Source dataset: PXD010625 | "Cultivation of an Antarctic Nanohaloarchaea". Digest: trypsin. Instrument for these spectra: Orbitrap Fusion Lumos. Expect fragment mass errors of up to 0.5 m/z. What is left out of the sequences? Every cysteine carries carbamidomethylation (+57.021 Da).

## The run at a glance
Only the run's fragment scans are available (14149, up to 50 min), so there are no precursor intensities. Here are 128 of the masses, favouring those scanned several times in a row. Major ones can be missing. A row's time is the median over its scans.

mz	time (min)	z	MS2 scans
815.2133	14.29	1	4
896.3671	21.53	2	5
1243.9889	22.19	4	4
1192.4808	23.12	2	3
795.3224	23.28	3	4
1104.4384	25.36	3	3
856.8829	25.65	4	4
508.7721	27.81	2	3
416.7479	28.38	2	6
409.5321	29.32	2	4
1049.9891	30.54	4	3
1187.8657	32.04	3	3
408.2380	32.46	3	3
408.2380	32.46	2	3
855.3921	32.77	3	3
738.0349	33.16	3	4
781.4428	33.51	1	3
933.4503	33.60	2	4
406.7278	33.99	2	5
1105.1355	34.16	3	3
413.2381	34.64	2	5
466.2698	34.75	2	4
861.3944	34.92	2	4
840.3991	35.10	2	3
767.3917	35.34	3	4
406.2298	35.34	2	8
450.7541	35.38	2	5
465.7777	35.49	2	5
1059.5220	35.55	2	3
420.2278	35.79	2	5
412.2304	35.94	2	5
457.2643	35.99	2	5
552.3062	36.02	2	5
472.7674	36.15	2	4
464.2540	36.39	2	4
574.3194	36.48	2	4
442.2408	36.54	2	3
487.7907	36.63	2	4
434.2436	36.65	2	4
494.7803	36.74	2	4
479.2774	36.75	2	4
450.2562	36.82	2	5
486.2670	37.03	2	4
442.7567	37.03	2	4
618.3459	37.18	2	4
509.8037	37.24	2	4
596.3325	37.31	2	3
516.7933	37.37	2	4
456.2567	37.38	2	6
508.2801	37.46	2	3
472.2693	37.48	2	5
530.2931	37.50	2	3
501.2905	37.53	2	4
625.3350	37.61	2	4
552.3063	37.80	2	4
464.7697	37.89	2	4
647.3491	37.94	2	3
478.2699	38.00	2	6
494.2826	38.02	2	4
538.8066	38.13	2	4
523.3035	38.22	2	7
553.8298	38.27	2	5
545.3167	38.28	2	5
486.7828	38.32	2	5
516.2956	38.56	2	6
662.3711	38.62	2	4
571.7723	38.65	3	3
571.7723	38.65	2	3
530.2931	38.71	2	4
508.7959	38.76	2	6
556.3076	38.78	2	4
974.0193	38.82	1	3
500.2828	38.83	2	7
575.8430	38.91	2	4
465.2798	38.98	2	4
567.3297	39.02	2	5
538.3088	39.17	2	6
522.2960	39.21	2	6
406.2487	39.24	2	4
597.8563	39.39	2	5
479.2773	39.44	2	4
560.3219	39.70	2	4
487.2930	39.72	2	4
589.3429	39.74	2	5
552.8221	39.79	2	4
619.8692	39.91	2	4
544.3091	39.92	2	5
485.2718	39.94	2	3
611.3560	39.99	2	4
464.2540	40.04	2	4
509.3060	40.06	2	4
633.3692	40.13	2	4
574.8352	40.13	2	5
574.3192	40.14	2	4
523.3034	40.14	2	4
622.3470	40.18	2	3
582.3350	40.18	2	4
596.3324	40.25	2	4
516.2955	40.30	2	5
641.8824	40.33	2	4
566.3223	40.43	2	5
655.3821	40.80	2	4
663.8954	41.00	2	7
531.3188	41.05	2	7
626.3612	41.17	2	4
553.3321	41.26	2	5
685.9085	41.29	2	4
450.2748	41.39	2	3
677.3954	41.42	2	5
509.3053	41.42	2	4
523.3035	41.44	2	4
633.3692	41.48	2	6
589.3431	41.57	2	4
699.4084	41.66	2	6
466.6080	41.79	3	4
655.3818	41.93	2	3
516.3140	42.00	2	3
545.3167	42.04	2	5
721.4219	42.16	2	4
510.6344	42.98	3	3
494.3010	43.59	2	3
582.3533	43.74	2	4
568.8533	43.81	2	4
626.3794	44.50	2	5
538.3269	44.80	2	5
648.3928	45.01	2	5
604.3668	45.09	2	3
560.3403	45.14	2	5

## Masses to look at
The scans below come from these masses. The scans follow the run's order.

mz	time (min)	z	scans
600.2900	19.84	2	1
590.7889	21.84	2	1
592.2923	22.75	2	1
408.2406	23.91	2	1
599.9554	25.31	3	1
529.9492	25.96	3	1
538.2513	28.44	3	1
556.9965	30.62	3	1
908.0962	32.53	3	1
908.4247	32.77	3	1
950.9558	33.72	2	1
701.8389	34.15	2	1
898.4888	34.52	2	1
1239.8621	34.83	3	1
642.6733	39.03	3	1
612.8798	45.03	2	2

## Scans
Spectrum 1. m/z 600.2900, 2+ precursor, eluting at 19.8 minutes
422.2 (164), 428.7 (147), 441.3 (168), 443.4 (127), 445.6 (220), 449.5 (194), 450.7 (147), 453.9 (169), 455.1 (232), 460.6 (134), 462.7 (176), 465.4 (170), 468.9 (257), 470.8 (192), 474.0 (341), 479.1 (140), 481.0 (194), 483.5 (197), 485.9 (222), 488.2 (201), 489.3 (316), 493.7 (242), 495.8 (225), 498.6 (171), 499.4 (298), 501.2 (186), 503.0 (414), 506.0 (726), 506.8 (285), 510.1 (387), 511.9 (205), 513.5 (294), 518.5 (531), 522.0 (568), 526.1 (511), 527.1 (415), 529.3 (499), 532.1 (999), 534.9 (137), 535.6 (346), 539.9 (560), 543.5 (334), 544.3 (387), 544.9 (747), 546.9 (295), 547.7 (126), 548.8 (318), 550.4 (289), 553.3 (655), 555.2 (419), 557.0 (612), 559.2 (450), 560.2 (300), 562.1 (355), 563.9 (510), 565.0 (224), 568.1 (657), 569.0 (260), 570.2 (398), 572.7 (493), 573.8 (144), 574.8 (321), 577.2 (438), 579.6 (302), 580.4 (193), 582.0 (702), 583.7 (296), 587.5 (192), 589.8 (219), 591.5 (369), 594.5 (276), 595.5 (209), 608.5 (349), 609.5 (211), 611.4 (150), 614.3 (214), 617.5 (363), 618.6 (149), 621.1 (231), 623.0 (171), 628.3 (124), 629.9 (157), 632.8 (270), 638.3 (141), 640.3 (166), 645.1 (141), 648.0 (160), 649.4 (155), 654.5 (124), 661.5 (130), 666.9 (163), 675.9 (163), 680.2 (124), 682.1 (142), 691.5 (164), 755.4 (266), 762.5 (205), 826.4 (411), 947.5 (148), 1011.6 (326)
Labelled peaks: [(422.2, "y3 +FKK"), (608.5, "y5 +GE"), (755.4, "y6 +M[Oxidation]"), (826.4, "y7 +A"), (1011.6, "y9 +GQ"), (557.0, "y10^2+ +T"), (649.4, "b7"), (591.5, "precursor-H2O^2+")]
Candidate: STGQAM[Oxidation]GEFKK
Conf.: highly likely

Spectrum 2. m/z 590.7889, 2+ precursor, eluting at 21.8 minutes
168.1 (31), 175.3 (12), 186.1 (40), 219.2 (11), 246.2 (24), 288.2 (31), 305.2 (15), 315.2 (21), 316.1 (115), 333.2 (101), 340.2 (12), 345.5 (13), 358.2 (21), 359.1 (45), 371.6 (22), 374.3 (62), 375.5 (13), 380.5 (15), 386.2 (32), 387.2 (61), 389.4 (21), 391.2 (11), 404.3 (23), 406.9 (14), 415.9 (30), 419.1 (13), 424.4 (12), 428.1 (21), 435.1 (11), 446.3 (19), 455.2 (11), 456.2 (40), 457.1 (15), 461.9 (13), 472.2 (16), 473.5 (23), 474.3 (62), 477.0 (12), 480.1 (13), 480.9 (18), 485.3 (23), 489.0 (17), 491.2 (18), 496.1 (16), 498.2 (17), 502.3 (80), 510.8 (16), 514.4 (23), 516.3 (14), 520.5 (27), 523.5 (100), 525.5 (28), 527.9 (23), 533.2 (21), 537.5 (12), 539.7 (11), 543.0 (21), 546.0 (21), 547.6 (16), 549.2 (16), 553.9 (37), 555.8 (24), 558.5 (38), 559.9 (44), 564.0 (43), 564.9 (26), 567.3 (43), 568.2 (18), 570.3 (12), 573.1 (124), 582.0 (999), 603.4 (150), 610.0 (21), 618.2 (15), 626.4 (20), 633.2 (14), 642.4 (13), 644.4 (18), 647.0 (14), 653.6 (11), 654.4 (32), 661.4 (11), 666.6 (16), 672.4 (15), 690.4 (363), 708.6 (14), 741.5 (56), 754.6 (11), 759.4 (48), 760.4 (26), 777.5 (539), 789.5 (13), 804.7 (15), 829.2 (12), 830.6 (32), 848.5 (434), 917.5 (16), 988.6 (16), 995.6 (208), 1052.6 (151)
Labelled peaks: [(246.2, "y2 +AR"), (374.3, "y3 +Q"), (502.3, "y4 +Q"), (603.4, "y5 +T"), (690.4, "y6 +S"), (777.5, "y7 +S"), (389.4, "y7^2+"), (848.5, "y8 +A"), (995.6, "y9 +F"), (1052.6, "y10 +G"), (186.1, "b2 +QG"), (333.2, "b3 +F"), (404.3, "b4 +A"), (485.3, "y4-NH3"), (759.4, "y7-H2O"), (830.6, "y8-H2O"), (168.1, "b2-H2O"), (315.2, "b3-H2O"), (316.1, "b3-NH3"), (386.2, "b4-H2O"), (387.2, "b4-NH3"), (474.3, "b5-NH3"), (582.0, "precursor-H2O^2+"), (375.5, "y3 isotope")]
Candidate: QGFASSTQQAR
Conf.: almost certain

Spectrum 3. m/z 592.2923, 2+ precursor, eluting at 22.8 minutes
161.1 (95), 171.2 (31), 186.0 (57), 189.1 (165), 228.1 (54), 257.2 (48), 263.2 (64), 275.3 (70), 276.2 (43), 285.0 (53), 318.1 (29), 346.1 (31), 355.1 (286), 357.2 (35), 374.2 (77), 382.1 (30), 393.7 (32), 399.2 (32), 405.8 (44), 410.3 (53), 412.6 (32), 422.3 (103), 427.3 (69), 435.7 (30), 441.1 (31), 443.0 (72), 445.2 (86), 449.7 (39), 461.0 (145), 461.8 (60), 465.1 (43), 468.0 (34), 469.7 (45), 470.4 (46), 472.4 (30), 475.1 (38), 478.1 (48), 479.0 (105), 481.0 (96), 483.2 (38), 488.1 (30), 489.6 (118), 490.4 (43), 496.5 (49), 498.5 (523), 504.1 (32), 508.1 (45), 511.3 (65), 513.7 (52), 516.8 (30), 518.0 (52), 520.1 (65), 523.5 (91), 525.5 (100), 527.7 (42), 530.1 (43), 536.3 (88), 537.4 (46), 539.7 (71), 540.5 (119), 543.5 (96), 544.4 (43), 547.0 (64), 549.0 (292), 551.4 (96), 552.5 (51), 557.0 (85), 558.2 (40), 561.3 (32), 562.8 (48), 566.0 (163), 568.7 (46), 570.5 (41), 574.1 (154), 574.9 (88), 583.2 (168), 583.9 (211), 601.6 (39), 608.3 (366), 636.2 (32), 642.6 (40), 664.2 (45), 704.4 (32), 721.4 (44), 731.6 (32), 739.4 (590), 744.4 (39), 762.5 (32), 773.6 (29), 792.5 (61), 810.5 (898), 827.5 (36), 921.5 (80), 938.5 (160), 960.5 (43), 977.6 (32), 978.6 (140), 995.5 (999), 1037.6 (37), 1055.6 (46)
Relative to scan 1, this peptide measures about 16.00 Da lighter. The peaks in common include scan 1's y3 and y5. Shifted by that mass, divided by the ion's charge: scan 1's y6 to 739.4, y7 to 810.5, y9 to 995.5, y10^2+ to 549.0.
Labelled peaks: [(275.3, "y2 +KK"), (422.3, "y3 +F"), (551.4, "y4 +E"), (608.3, "y5 +G"), (739.4, "y6 +M"), (810.5, "y7 +A"), (938.5, "y8 +Q"), (995.5, "y9 +G"), (498.5, "y9^2+"), (549.0, "y10^2+ +T"), (189.1, "b2 +ST"), (374.2, "b4 +GQ"), (445.2, "b5 +A"), (1037.6, "b10"), (257.2, "y2-H2O"), (721.4, "y6-H2O"), (792.5, "y7-H2O"), (921.5, "y8-NH3"), (977.6, "y9-H2O"), (978.6, "y9-NH3"), (171.2, "b2-H2O"), (228.1, "b3-H2O"), (357.2, "b4-NH3"), (427.3, "b5-H2O"), (744.4, "b8-H2O"), (161.1, "a2"), (583.2, "precursor-H2O^2+")]
Candidate: STGQAMGEFKK
Conf.: almost certain

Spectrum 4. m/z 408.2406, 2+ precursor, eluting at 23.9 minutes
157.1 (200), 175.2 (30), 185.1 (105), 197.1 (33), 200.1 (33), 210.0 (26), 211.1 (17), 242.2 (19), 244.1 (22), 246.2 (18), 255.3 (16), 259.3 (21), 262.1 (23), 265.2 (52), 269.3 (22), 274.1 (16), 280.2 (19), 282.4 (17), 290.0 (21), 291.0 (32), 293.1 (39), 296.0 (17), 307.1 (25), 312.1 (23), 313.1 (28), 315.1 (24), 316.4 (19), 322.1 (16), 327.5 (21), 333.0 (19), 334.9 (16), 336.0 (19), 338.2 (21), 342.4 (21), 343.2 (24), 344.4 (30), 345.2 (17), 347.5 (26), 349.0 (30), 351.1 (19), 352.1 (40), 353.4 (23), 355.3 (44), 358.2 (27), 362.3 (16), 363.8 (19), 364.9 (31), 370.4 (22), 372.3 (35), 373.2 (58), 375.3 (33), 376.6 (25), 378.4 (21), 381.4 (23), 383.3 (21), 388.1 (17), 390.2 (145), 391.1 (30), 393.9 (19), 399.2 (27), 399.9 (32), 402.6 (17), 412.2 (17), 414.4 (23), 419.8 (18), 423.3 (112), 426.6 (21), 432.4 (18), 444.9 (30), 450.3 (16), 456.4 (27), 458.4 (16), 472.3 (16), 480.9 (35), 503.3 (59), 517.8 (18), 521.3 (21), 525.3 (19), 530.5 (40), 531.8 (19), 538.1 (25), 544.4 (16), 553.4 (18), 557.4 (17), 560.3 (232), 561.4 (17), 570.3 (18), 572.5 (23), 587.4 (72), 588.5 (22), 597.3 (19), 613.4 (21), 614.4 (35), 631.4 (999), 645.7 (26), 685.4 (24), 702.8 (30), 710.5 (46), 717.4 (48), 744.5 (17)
Labelled peaks: [(175.2, "y1 +R"), (262.1, "y2 +S"), (390.2, "y3 +Q"), (503.3, "y4 +I"), (560.3, "y5 +G"), (631.4, "y6 +A"), (185.1, "b2 +AI"), (313.1, "b4 +AG"), (372.3, "y3-H2O"), (157.1, "a2 or y1-H2O"), (391.1, "y3 isotope"), (561.4, "y5 isotope")]
Candidate: AIAGIQSR
Conf.: about even
Not ruled out: LAQLQSR, less likely
The evidence is split between these peptides.

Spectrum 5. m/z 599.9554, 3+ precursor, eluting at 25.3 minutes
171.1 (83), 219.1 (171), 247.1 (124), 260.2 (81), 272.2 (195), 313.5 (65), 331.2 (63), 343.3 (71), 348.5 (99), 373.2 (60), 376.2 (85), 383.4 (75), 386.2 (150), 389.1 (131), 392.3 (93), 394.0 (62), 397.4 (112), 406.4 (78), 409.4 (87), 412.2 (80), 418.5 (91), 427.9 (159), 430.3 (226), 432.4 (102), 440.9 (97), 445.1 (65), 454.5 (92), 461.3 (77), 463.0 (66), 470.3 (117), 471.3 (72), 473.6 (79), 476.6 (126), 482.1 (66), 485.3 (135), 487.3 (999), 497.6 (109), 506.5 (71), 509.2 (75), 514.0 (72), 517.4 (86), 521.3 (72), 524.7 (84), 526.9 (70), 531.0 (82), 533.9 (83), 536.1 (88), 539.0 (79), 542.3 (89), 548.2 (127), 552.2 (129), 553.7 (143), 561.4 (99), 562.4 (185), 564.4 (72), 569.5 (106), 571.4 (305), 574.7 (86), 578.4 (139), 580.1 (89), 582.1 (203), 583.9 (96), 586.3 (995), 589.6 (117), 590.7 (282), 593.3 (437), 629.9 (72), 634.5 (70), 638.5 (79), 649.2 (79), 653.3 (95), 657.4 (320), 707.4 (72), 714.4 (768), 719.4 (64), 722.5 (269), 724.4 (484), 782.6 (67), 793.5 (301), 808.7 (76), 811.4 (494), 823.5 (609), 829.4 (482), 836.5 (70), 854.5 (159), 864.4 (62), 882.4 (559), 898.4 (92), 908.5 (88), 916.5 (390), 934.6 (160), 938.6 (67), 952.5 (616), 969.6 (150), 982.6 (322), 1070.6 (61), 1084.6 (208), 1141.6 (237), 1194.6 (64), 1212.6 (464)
Labelled peaks: [(272.2, "y2 +PR"), (386.2, "y3 +N"), (487.3, "y4 +T"), (586.3, "y5 +V"), (657.4, "y6 +A"), (714.4, "y7 +G"), (829.4, "y8 +D"), (916.5, "y9 +S"), (782.6, "y15^2+"), (653.3, "b5"), (724.4, "b6 +A"), (811.4, "b7 +S"), (882.4, "b8 +A"), (1084.6, "b10 +SD"), (1141.6, "b11 +G"), (571.4, "b11^2+"), (1212.6, "b12 +A"), (470.3, "y4-NH3"), (898.4, "y9-H2O"), (564.4, "y12-H2O^2+"), (373.2, "b3-H2O"), (793.5, "b7-H2O"), (864.4, "b8-H2O"), (533.9, "b10-H2O^2+"), (562.4, "b11-H2O^2+"), (1194.6, "b12-H2O"), (485.3, "b9^2+ or y10-H2O^2+"), (969.6, "b9 or y10-H2O")]
Candidate: YARDFASASDGAVTNPR
Conf.: almost certain

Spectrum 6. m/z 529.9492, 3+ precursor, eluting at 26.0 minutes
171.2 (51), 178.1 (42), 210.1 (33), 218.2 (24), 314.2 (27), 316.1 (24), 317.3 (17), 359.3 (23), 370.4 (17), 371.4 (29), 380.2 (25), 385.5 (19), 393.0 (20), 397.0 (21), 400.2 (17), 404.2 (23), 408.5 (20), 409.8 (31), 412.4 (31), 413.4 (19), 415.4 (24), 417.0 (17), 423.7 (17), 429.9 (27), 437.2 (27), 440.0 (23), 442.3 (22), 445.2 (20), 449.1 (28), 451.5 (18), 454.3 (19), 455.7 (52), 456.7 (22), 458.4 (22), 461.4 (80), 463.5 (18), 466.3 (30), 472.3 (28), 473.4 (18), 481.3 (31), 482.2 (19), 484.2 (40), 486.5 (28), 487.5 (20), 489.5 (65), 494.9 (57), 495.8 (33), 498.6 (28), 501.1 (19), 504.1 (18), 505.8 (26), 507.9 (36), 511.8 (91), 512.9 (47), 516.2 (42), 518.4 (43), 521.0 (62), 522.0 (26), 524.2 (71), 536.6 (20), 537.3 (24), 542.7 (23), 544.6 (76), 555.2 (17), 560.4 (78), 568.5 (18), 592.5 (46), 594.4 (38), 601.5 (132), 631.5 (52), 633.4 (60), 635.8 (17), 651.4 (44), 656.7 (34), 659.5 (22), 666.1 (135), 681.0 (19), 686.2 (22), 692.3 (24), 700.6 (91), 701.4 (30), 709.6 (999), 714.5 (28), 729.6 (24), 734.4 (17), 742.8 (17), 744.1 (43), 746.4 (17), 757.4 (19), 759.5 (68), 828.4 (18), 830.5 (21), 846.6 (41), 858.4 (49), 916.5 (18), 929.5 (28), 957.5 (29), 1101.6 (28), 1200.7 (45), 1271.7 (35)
Labelled peaks: [(218.2, "y2 +AK"), (404.2, "y4 +SV"), (461.4, "y5 +G"), (560.4, "y6 +V"), (659.5, "y7 +V"), (601.5, "y11^2+"), (666.1, "y12^2+ +E"), (709.6, "y13^2+ +S"), (171.2, "b2 +GL"), (516.2, "b5 +SEE"), (929.5, "b8 +REQ"), (1271.7, "b12"), (700.6, "y13-H2O^2+")]
Candidate: GLSEEREQVVGSVAK
Conf.: almost certain

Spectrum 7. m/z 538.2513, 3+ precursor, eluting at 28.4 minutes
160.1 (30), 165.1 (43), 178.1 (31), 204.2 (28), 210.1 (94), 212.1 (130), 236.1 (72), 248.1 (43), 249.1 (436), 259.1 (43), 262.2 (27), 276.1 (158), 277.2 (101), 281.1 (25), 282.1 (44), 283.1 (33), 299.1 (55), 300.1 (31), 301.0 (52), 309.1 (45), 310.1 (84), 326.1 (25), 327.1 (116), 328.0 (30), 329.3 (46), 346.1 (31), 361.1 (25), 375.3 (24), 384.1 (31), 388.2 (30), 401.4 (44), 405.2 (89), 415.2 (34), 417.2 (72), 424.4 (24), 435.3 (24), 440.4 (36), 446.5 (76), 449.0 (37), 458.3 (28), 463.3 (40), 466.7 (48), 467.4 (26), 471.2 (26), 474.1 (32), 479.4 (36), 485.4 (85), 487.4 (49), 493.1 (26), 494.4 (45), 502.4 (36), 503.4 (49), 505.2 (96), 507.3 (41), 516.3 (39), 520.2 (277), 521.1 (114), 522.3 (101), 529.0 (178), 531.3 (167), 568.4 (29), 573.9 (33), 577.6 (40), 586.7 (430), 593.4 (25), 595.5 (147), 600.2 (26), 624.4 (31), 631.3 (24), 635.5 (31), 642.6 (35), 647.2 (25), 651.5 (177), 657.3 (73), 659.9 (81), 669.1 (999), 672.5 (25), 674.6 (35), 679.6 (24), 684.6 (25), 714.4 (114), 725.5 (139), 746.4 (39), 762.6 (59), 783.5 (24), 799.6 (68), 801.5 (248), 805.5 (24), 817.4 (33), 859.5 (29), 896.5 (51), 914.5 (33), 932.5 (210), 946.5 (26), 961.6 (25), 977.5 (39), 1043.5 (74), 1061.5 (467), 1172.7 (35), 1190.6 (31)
Labelled peaks: [(204.2, "y2 +GK"), (463.3, "y5 +GTT"), (520.2, "y6 +G"), (657.3, "y7 +H"), (329.3, "y7^2+"), (714.4, "y8 +G"), (801.5, "y9 +S"), (401.4, "y9^2+"), (932.5, "y10 +M"), (1061.5, "y11 +E"), (531.3, "y11^2+"), (669.1, "y13^2+ +FQ"), (424.4, "b3 +YIF"), (388.2, "y4-H2O"), (659.9, "y13-H2O^2+"), (249.1, "a2"), (595.5, "y12^2+ or b11-H2O^2+"), (521.1, "y6 isotope")]
Candidate: YIFQEMSGHGGTTGK
Conf.: almost certain

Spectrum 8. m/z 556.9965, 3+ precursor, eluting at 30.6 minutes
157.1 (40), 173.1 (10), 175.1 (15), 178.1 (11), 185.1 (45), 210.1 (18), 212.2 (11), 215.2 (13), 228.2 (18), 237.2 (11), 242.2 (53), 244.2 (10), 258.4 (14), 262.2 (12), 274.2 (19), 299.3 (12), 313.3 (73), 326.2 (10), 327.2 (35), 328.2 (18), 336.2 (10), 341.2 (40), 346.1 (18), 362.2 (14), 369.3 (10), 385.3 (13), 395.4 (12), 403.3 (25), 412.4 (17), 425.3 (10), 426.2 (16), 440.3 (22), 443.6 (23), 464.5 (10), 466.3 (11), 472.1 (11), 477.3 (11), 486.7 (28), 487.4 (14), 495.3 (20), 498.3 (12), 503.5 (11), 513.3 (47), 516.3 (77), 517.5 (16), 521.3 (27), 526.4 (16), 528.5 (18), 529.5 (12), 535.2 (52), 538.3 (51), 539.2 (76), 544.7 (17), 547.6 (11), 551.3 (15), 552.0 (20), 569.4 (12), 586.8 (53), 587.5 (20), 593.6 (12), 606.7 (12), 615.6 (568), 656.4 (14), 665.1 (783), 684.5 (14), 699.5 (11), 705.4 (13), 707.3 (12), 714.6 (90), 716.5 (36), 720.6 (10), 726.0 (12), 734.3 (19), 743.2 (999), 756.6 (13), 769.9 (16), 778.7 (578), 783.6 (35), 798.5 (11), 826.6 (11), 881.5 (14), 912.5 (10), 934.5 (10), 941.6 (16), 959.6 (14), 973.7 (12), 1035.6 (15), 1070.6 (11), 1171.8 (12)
Labelled peaks: [(586.8, "y11^2+"), (615.6, "y12^2+ +G"), (665.1, "y13^2+ +V"), (443.6, "y13^3+"), (714.6, "y14^2+ +V"), (743.2, "y15^2+ +G"), (778.7, "y16^2+ +A"), (185.1, "b2 +IA"), (242.2, "b3 +G"), (341.2, "b4 +V"), (440.3, "b5 +V"), (783.6, "y7-NH3")]
Candidate: IAGVVGAETATIGVVRR
Conf.: almost certain

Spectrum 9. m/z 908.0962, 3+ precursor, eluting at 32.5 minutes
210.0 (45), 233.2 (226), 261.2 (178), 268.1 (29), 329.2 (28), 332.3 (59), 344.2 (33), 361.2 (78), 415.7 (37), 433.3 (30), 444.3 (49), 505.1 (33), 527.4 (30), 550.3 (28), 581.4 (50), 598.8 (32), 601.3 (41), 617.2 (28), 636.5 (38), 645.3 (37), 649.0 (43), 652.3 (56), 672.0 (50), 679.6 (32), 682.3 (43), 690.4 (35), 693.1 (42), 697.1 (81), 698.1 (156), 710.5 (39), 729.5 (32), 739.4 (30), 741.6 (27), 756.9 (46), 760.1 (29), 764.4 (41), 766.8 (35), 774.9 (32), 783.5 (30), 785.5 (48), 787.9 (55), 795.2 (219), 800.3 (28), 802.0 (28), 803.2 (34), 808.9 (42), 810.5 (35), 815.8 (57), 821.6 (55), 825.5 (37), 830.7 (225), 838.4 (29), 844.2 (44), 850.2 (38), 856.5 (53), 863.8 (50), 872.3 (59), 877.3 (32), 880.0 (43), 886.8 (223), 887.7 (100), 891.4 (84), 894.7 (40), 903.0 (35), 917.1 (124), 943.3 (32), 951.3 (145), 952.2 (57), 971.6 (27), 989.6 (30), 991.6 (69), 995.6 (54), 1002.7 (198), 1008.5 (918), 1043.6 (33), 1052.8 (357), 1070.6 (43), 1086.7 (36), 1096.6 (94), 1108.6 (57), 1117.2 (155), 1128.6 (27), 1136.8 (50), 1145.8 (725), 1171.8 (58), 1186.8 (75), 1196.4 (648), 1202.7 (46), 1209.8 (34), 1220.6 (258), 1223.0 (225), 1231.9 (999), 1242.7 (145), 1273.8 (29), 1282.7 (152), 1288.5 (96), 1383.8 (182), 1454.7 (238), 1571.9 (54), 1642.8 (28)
Labelled peaks: [(361.2, "y2 +WR"), (1008.5, "y8"), (1220.6, "y10 +PD"), (795.2, "y13^2+ +PRD"), (830.7, "y14^2+ +A"), (886.8, "y15^2+ +L"), (951.3, "y16^2+ +E"), (1052.8, "y18^2+ +TT"), (1145.8, "y20^2+ +GE"), (1196.4, "y21^2+ +T"), (1231.9, "y22^2+ +A"), (1288.5, "y23^2+ +L"), (261.2, "b2 +FL"), (332.3, "b3 +A"), (433.3, "b4 +T"), (344.2, "y2-NH3"), (1202.7, "y10-H2O"), (601.3, "b6-H2O"), (233.2, "a2"), (1117.2, "y19^2+ or b21^2+"), (1223.0, "y22-H2O^2+ or y22-NH3^2+")]
Candidate: FLATGETTELAPRDPDPNGSYEWR
Conf.: almost certain

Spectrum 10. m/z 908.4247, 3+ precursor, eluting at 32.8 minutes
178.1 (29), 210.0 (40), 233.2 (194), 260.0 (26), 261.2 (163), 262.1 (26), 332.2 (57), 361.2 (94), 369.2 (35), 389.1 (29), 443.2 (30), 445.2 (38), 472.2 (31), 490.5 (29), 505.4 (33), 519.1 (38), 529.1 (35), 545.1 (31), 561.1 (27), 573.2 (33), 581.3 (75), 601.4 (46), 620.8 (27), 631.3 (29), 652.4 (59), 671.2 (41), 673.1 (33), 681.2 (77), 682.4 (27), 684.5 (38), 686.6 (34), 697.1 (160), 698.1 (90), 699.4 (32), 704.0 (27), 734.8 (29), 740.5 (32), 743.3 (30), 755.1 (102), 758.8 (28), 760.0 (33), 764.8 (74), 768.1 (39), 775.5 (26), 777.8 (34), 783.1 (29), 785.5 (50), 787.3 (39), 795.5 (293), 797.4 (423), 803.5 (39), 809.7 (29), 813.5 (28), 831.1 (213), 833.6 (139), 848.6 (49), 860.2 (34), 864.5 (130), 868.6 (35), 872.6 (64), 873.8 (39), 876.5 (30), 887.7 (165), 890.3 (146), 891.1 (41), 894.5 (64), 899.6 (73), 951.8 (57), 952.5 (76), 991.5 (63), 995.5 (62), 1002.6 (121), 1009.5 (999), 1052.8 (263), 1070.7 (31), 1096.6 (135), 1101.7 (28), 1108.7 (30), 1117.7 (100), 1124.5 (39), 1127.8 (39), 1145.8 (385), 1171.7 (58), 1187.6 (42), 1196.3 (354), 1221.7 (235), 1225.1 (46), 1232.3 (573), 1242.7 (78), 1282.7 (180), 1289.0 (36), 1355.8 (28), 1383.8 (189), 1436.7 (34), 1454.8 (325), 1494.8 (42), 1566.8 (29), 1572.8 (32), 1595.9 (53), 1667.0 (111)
Against scan 9, the neutral mass is about 0.99 Da heavier. Recurring here: that scan's b3, y2, y13^2+, y14^2+, y18^2+, y20^2+, y21^2+ and y22^2+.
Labelled peaks: [(361.2, "y2 +WR"), (740.5, "y5 +SYE"), (797.4, "y6 +G"), (1009.5, "y8 +PN[Deamidated]"), (1124.5, "y9 +D"), (1221.7, "y10 +P"), (795.5, "y13^2+ +PRD"), (831.1, "y14^2+ +A"), (887.7, "y15^2+ +L"), (1002.6, "y17^2+ +TE"), (1052.8, "y18^2+ +T"), (1145.8, "y20^2+ +GE"), (1196.3, "y21^2+ +T"), (1232.3, "y22^2+ +A"), (261.2, "b2 +FL"), (332.2, "b3 +A"), (894.5, "y7-H2O"), (991.5, "y8-H2O"), (601.4, "b6-H2O"), (233.2, "a2"), (1117.7, "b21^2+ or y19^2+")]
Candidate: FLATGETTELAPRDPDPN[Deamidated]GSYEWR
Conf.: almost certain

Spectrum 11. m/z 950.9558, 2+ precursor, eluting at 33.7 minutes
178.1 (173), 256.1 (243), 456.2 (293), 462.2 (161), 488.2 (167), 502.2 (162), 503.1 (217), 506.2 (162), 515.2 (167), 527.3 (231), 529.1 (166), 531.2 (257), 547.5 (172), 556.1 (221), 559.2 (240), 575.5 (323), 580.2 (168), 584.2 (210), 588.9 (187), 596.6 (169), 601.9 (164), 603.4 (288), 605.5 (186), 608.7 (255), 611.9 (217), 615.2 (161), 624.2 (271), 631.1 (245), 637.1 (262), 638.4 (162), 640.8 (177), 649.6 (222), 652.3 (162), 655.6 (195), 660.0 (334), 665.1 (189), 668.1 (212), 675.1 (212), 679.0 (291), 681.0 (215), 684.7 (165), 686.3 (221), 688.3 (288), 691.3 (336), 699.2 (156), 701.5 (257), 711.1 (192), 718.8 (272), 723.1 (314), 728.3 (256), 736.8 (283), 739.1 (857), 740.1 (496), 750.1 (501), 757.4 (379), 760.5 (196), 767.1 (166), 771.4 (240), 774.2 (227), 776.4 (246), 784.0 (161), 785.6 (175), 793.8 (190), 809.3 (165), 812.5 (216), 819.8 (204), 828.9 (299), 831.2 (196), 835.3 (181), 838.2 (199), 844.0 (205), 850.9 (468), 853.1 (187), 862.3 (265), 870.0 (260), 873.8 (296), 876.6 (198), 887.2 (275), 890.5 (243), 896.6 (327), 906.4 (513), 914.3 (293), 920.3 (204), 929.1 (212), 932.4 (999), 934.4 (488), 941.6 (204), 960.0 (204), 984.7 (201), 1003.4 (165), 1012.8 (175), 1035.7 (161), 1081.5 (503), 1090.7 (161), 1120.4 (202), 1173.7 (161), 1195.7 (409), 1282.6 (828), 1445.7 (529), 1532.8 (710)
Labelled peaks: [(462.2, "y4"), (691.3, "y6 +DN"), (934.4, "y9 +GSV"), (1081.5, "y10 +F"), (1195.7, "y11 +N"), (1282.6, "y12 +S"), (1445.7, "y13 +Y"), (1532.8, "y14 +S"), (767.1, "y14^2+"), (256.1, "b3 +AAL"), (456.2, "b5 +LS"), (688.3, "b7-H2O")]
Candidate: AALLSYSNFGSVDNEGTR
Conf.: almost certain

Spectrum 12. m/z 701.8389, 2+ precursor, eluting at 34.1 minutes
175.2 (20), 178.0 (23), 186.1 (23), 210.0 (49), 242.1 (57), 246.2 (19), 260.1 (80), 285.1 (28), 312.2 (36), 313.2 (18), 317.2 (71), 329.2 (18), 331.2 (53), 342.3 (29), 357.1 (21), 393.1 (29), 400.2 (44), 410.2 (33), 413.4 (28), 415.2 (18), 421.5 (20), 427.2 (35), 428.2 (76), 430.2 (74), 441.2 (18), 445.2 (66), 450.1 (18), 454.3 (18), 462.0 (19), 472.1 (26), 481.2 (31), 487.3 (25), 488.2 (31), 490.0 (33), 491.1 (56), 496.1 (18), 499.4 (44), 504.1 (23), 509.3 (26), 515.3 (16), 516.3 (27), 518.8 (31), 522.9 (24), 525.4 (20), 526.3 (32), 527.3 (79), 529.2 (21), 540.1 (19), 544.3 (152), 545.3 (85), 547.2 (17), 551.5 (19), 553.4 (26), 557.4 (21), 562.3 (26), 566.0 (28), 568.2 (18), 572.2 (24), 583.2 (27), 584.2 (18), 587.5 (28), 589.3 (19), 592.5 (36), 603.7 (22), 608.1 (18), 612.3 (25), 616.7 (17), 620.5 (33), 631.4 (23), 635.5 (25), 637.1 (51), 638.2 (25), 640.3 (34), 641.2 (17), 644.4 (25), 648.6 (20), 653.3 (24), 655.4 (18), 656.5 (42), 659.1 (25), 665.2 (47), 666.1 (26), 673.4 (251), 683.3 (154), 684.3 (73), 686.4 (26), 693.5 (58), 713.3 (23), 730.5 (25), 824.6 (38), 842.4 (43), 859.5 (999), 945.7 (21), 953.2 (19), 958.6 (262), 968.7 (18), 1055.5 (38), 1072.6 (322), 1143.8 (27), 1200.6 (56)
Labelled peaks: [(246.2, "y2 +AR"), (317.2, "y3 +A"), (545.3, "y5 +DI"), (673.4, "y6 +Q"), (859.5, "y7 +W"), (958.6, "y8 +V"), (1072.6, "y9 +N"), (260.1, "b3 +DSG"), (331.2, "b4 +A"), (445.2, "b5 +N"), (544.3, "b6 +V"), (730.5, "b7 +W"), (1055.5, "y9-NH3"), (242.1, "b3-H2O"), (427.2, "b5-H2O"), (428.2, "b5-NH3"), (526.3, "b6-H2O"), (713.3, "b7-NH3"), (516.3, "a6")]
Candidate: DSGANVWQDIAAR
Conf.: almost certain

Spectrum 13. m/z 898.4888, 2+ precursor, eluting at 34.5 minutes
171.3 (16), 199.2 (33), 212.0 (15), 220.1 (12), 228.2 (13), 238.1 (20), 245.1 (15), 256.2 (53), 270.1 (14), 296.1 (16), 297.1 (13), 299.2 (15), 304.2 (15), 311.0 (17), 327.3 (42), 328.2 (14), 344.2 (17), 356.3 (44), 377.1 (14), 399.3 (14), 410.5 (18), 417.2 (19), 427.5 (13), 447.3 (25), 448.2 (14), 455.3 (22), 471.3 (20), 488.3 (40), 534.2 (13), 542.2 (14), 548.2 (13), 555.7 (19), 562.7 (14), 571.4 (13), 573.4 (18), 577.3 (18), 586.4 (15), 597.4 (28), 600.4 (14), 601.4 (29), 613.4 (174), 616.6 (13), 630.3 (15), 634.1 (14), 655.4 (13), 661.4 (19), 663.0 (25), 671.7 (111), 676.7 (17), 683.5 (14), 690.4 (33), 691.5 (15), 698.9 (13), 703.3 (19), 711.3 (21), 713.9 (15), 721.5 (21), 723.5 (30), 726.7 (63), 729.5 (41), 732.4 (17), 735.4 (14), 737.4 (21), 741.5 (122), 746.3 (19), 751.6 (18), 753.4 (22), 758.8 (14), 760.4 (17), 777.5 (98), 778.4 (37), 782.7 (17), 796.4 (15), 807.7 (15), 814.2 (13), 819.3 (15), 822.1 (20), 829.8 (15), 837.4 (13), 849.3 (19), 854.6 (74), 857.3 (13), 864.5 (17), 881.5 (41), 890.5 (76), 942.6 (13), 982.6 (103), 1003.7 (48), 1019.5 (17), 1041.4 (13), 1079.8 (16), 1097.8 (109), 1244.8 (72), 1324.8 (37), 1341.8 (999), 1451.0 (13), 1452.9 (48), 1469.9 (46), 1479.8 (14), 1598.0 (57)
Labelled peaks: nothing assigned
Candidate: no peptide assigned

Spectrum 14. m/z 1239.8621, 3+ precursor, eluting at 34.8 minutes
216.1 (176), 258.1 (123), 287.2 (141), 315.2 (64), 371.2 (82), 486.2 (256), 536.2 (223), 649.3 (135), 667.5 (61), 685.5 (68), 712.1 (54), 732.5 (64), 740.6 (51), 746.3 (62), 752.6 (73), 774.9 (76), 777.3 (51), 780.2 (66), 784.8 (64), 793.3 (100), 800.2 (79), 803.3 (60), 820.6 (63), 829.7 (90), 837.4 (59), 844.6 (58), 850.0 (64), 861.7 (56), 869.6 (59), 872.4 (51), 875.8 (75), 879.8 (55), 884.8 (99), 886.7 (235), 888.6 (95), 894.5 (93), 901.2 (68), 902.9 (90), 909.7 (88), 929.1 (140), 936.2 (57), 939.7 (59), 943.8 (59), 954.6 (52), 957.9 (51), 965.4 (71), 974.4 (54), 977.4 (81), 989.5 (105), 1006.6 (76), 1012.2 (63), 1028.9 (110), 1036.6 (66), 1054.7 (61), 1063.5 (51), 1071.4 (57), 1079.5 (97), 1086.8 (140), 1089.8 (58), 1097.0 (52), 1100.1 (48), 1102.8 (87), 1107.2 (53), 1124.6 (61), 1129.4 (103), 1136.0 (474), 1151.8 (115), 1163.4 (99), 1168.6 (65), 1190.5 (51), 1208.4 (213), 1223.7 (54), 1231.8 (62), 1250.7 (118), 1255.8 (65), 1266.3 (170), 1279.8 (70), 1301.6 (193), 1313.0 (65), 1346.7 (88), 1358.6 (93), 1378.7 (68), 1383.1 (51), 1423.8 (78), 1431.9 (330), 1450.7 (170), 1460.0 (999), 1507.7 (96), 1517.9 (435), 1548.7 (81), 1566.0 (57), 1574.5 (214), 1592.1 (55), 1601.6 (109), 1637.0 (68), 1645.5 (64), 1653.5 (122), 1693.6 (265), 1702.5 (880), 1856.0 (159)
Labelled peaks: [(536.2, "y5"), (649.3, "y6 +I"), (780.2, "y7 +M"), (894.5, "y8 +N"), (965.4, "y9 +A"), (1079.5, "y10 +N"), (1208.4, "y11 +E"), (1086.8, "y20^2+"), (1151.8, "y21^2+ +E"), (1460.0, "y27^2+"), (1653.5, "y30^2+ +CLD"), (1702.5, "y31^2+ +P"), (216.1, "b3 +SAG"), (315.2, "b4 +V"), (1190.5, "y11-H2O"), (1450.7, "y27-H2O^2+"), (287.2, "a4"), (1102.8, "y30^3+ or b21-H2O^2+")]
Candidate: SAGVPCLDGPYADIEDSDGFRESAENANMIGCDGK
Conf.: almost certain

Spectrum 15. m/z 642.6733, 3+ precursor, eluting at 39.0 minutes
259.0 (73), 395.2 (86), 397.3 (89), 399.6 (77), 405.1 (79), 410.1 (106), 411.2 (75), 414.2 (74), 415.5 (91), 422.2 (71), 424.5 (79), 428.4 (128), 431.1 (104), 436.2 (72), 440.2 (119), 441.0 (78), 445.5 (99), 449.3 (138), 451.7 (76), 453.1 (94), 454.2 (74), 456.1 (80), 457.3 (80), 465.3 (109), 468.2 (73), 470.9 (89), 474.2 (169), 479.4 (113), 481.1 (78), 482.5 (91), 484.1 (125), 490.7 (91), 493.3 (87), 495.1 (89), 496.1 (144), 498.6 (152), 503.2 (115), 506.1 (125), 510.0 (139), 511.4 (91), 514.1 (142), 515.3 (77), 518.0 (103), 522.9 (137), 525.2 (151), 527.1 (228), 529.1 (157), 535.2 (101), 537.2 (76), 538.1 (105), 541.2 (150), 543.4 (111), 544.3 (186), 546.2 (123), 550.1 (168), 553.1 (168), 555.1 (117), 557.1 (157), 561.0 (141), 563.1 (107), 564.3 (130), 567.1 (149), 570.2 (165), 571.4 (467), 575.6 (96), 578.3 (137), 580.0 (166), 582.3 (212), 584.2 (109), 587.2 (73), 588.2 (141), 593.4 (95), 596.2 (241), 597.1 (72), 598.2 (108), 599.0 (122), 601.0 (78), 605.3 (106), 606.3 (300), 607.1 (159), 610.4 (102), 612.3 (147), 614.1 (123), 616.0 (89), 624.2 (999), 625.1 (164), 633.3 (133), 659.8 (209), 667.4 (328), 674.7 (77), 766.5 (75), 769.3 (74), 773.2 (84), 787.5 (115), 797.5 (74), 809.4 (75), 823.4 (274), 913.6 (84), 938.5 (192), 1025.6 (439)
Labelled peaks: [(596.2, "y5"), (667.4, "y6 +A"), (766.5, "y7 +V"), (823.4, "y8 +G"), (938.5, "y9 +D"), (1025.6, "y10 +S"), (913.6, "y17^2+"), (414.2, "b4"), (787.5, "b7 +LLF"), (571.4, "b11-H2O^2+"), (597.1, "y5 isotope")]
Candidate: VDQALLFISDGVANATYK selected as M+1
Conf.: almost certain

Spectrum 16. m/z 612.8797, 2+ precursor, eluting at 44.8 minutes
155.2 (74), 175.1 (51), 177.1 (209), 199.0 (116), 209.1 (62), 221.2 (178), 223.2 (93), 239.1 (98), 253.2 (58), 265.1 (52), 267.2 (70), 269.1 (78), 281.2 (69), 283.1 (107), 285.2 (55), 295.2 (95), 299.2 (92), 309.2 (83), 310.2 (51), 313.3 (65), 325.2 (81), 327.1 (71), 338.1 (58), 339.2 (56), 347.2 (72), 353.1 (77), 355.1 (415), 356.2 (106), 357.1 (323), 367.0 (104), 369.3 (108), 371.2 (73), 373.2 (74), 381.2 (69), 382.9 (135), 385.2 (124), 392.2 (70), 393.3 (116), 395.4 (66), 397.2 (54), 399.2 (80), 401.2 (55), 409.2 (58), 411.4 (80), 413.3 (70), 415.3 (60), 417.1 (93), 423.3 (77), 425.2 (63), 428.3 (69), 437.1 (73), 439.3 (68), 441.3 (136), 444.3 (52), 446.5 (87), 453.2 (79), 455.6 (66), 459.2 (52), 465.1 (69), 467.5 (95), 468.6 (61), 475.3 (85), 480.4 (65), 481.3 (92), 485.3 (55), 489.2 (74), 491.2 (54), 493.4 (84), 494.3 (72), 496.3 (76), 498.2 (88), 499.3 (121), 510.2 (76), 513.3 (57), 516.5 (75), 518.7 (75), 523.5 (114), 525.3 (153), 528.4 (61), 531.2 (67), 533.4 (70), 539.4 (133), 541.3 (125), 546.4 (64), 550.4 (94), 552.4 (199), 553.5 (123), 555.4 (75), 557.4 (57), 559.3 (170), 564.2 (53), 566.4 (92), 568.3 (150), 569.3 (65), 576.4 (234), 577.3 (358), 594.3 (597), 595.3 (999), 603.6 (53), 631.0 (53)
Labelled peaks: nothing assigned
Candidate: no confident match

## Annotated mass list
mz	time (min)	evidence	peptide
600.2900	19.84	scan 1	STGQAM[Oxidation]GEFKK
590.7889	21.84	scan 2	QGFASSTQQAR
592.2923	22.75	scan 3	STGQAMGEFKK
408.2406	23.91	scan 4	AIAGIQSR (uncertain)
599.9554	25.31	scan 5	YARDFASASDGAVTNPR
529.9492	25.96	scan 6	GLSEEREQVVGSVAK
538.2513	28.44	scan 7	YIFQEMSGHGGTTGK
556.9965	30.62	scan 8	IAGVVGAETATIGVVRR
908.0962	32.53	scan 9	FLATGETTELAPRDPDPNGSYEWR
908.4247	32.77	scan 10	FLATGETTELAPRDPDPN[Deamidated]GSYEWR
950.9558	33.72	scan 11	AALLSYSNFGSVDNEGTR
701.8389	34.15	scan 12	DSGANVWQDIAAR
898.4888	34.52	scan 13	unassigned
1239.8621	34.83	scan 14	SAGVPCLDGPYADIEDSDGFRESAENANMIGCDGK
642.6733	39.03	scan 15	VDQALLFISDGVANATYK selected as M+1
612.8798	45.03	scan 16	probably an ethoxylated polymer, one of a series with steps of C2H4O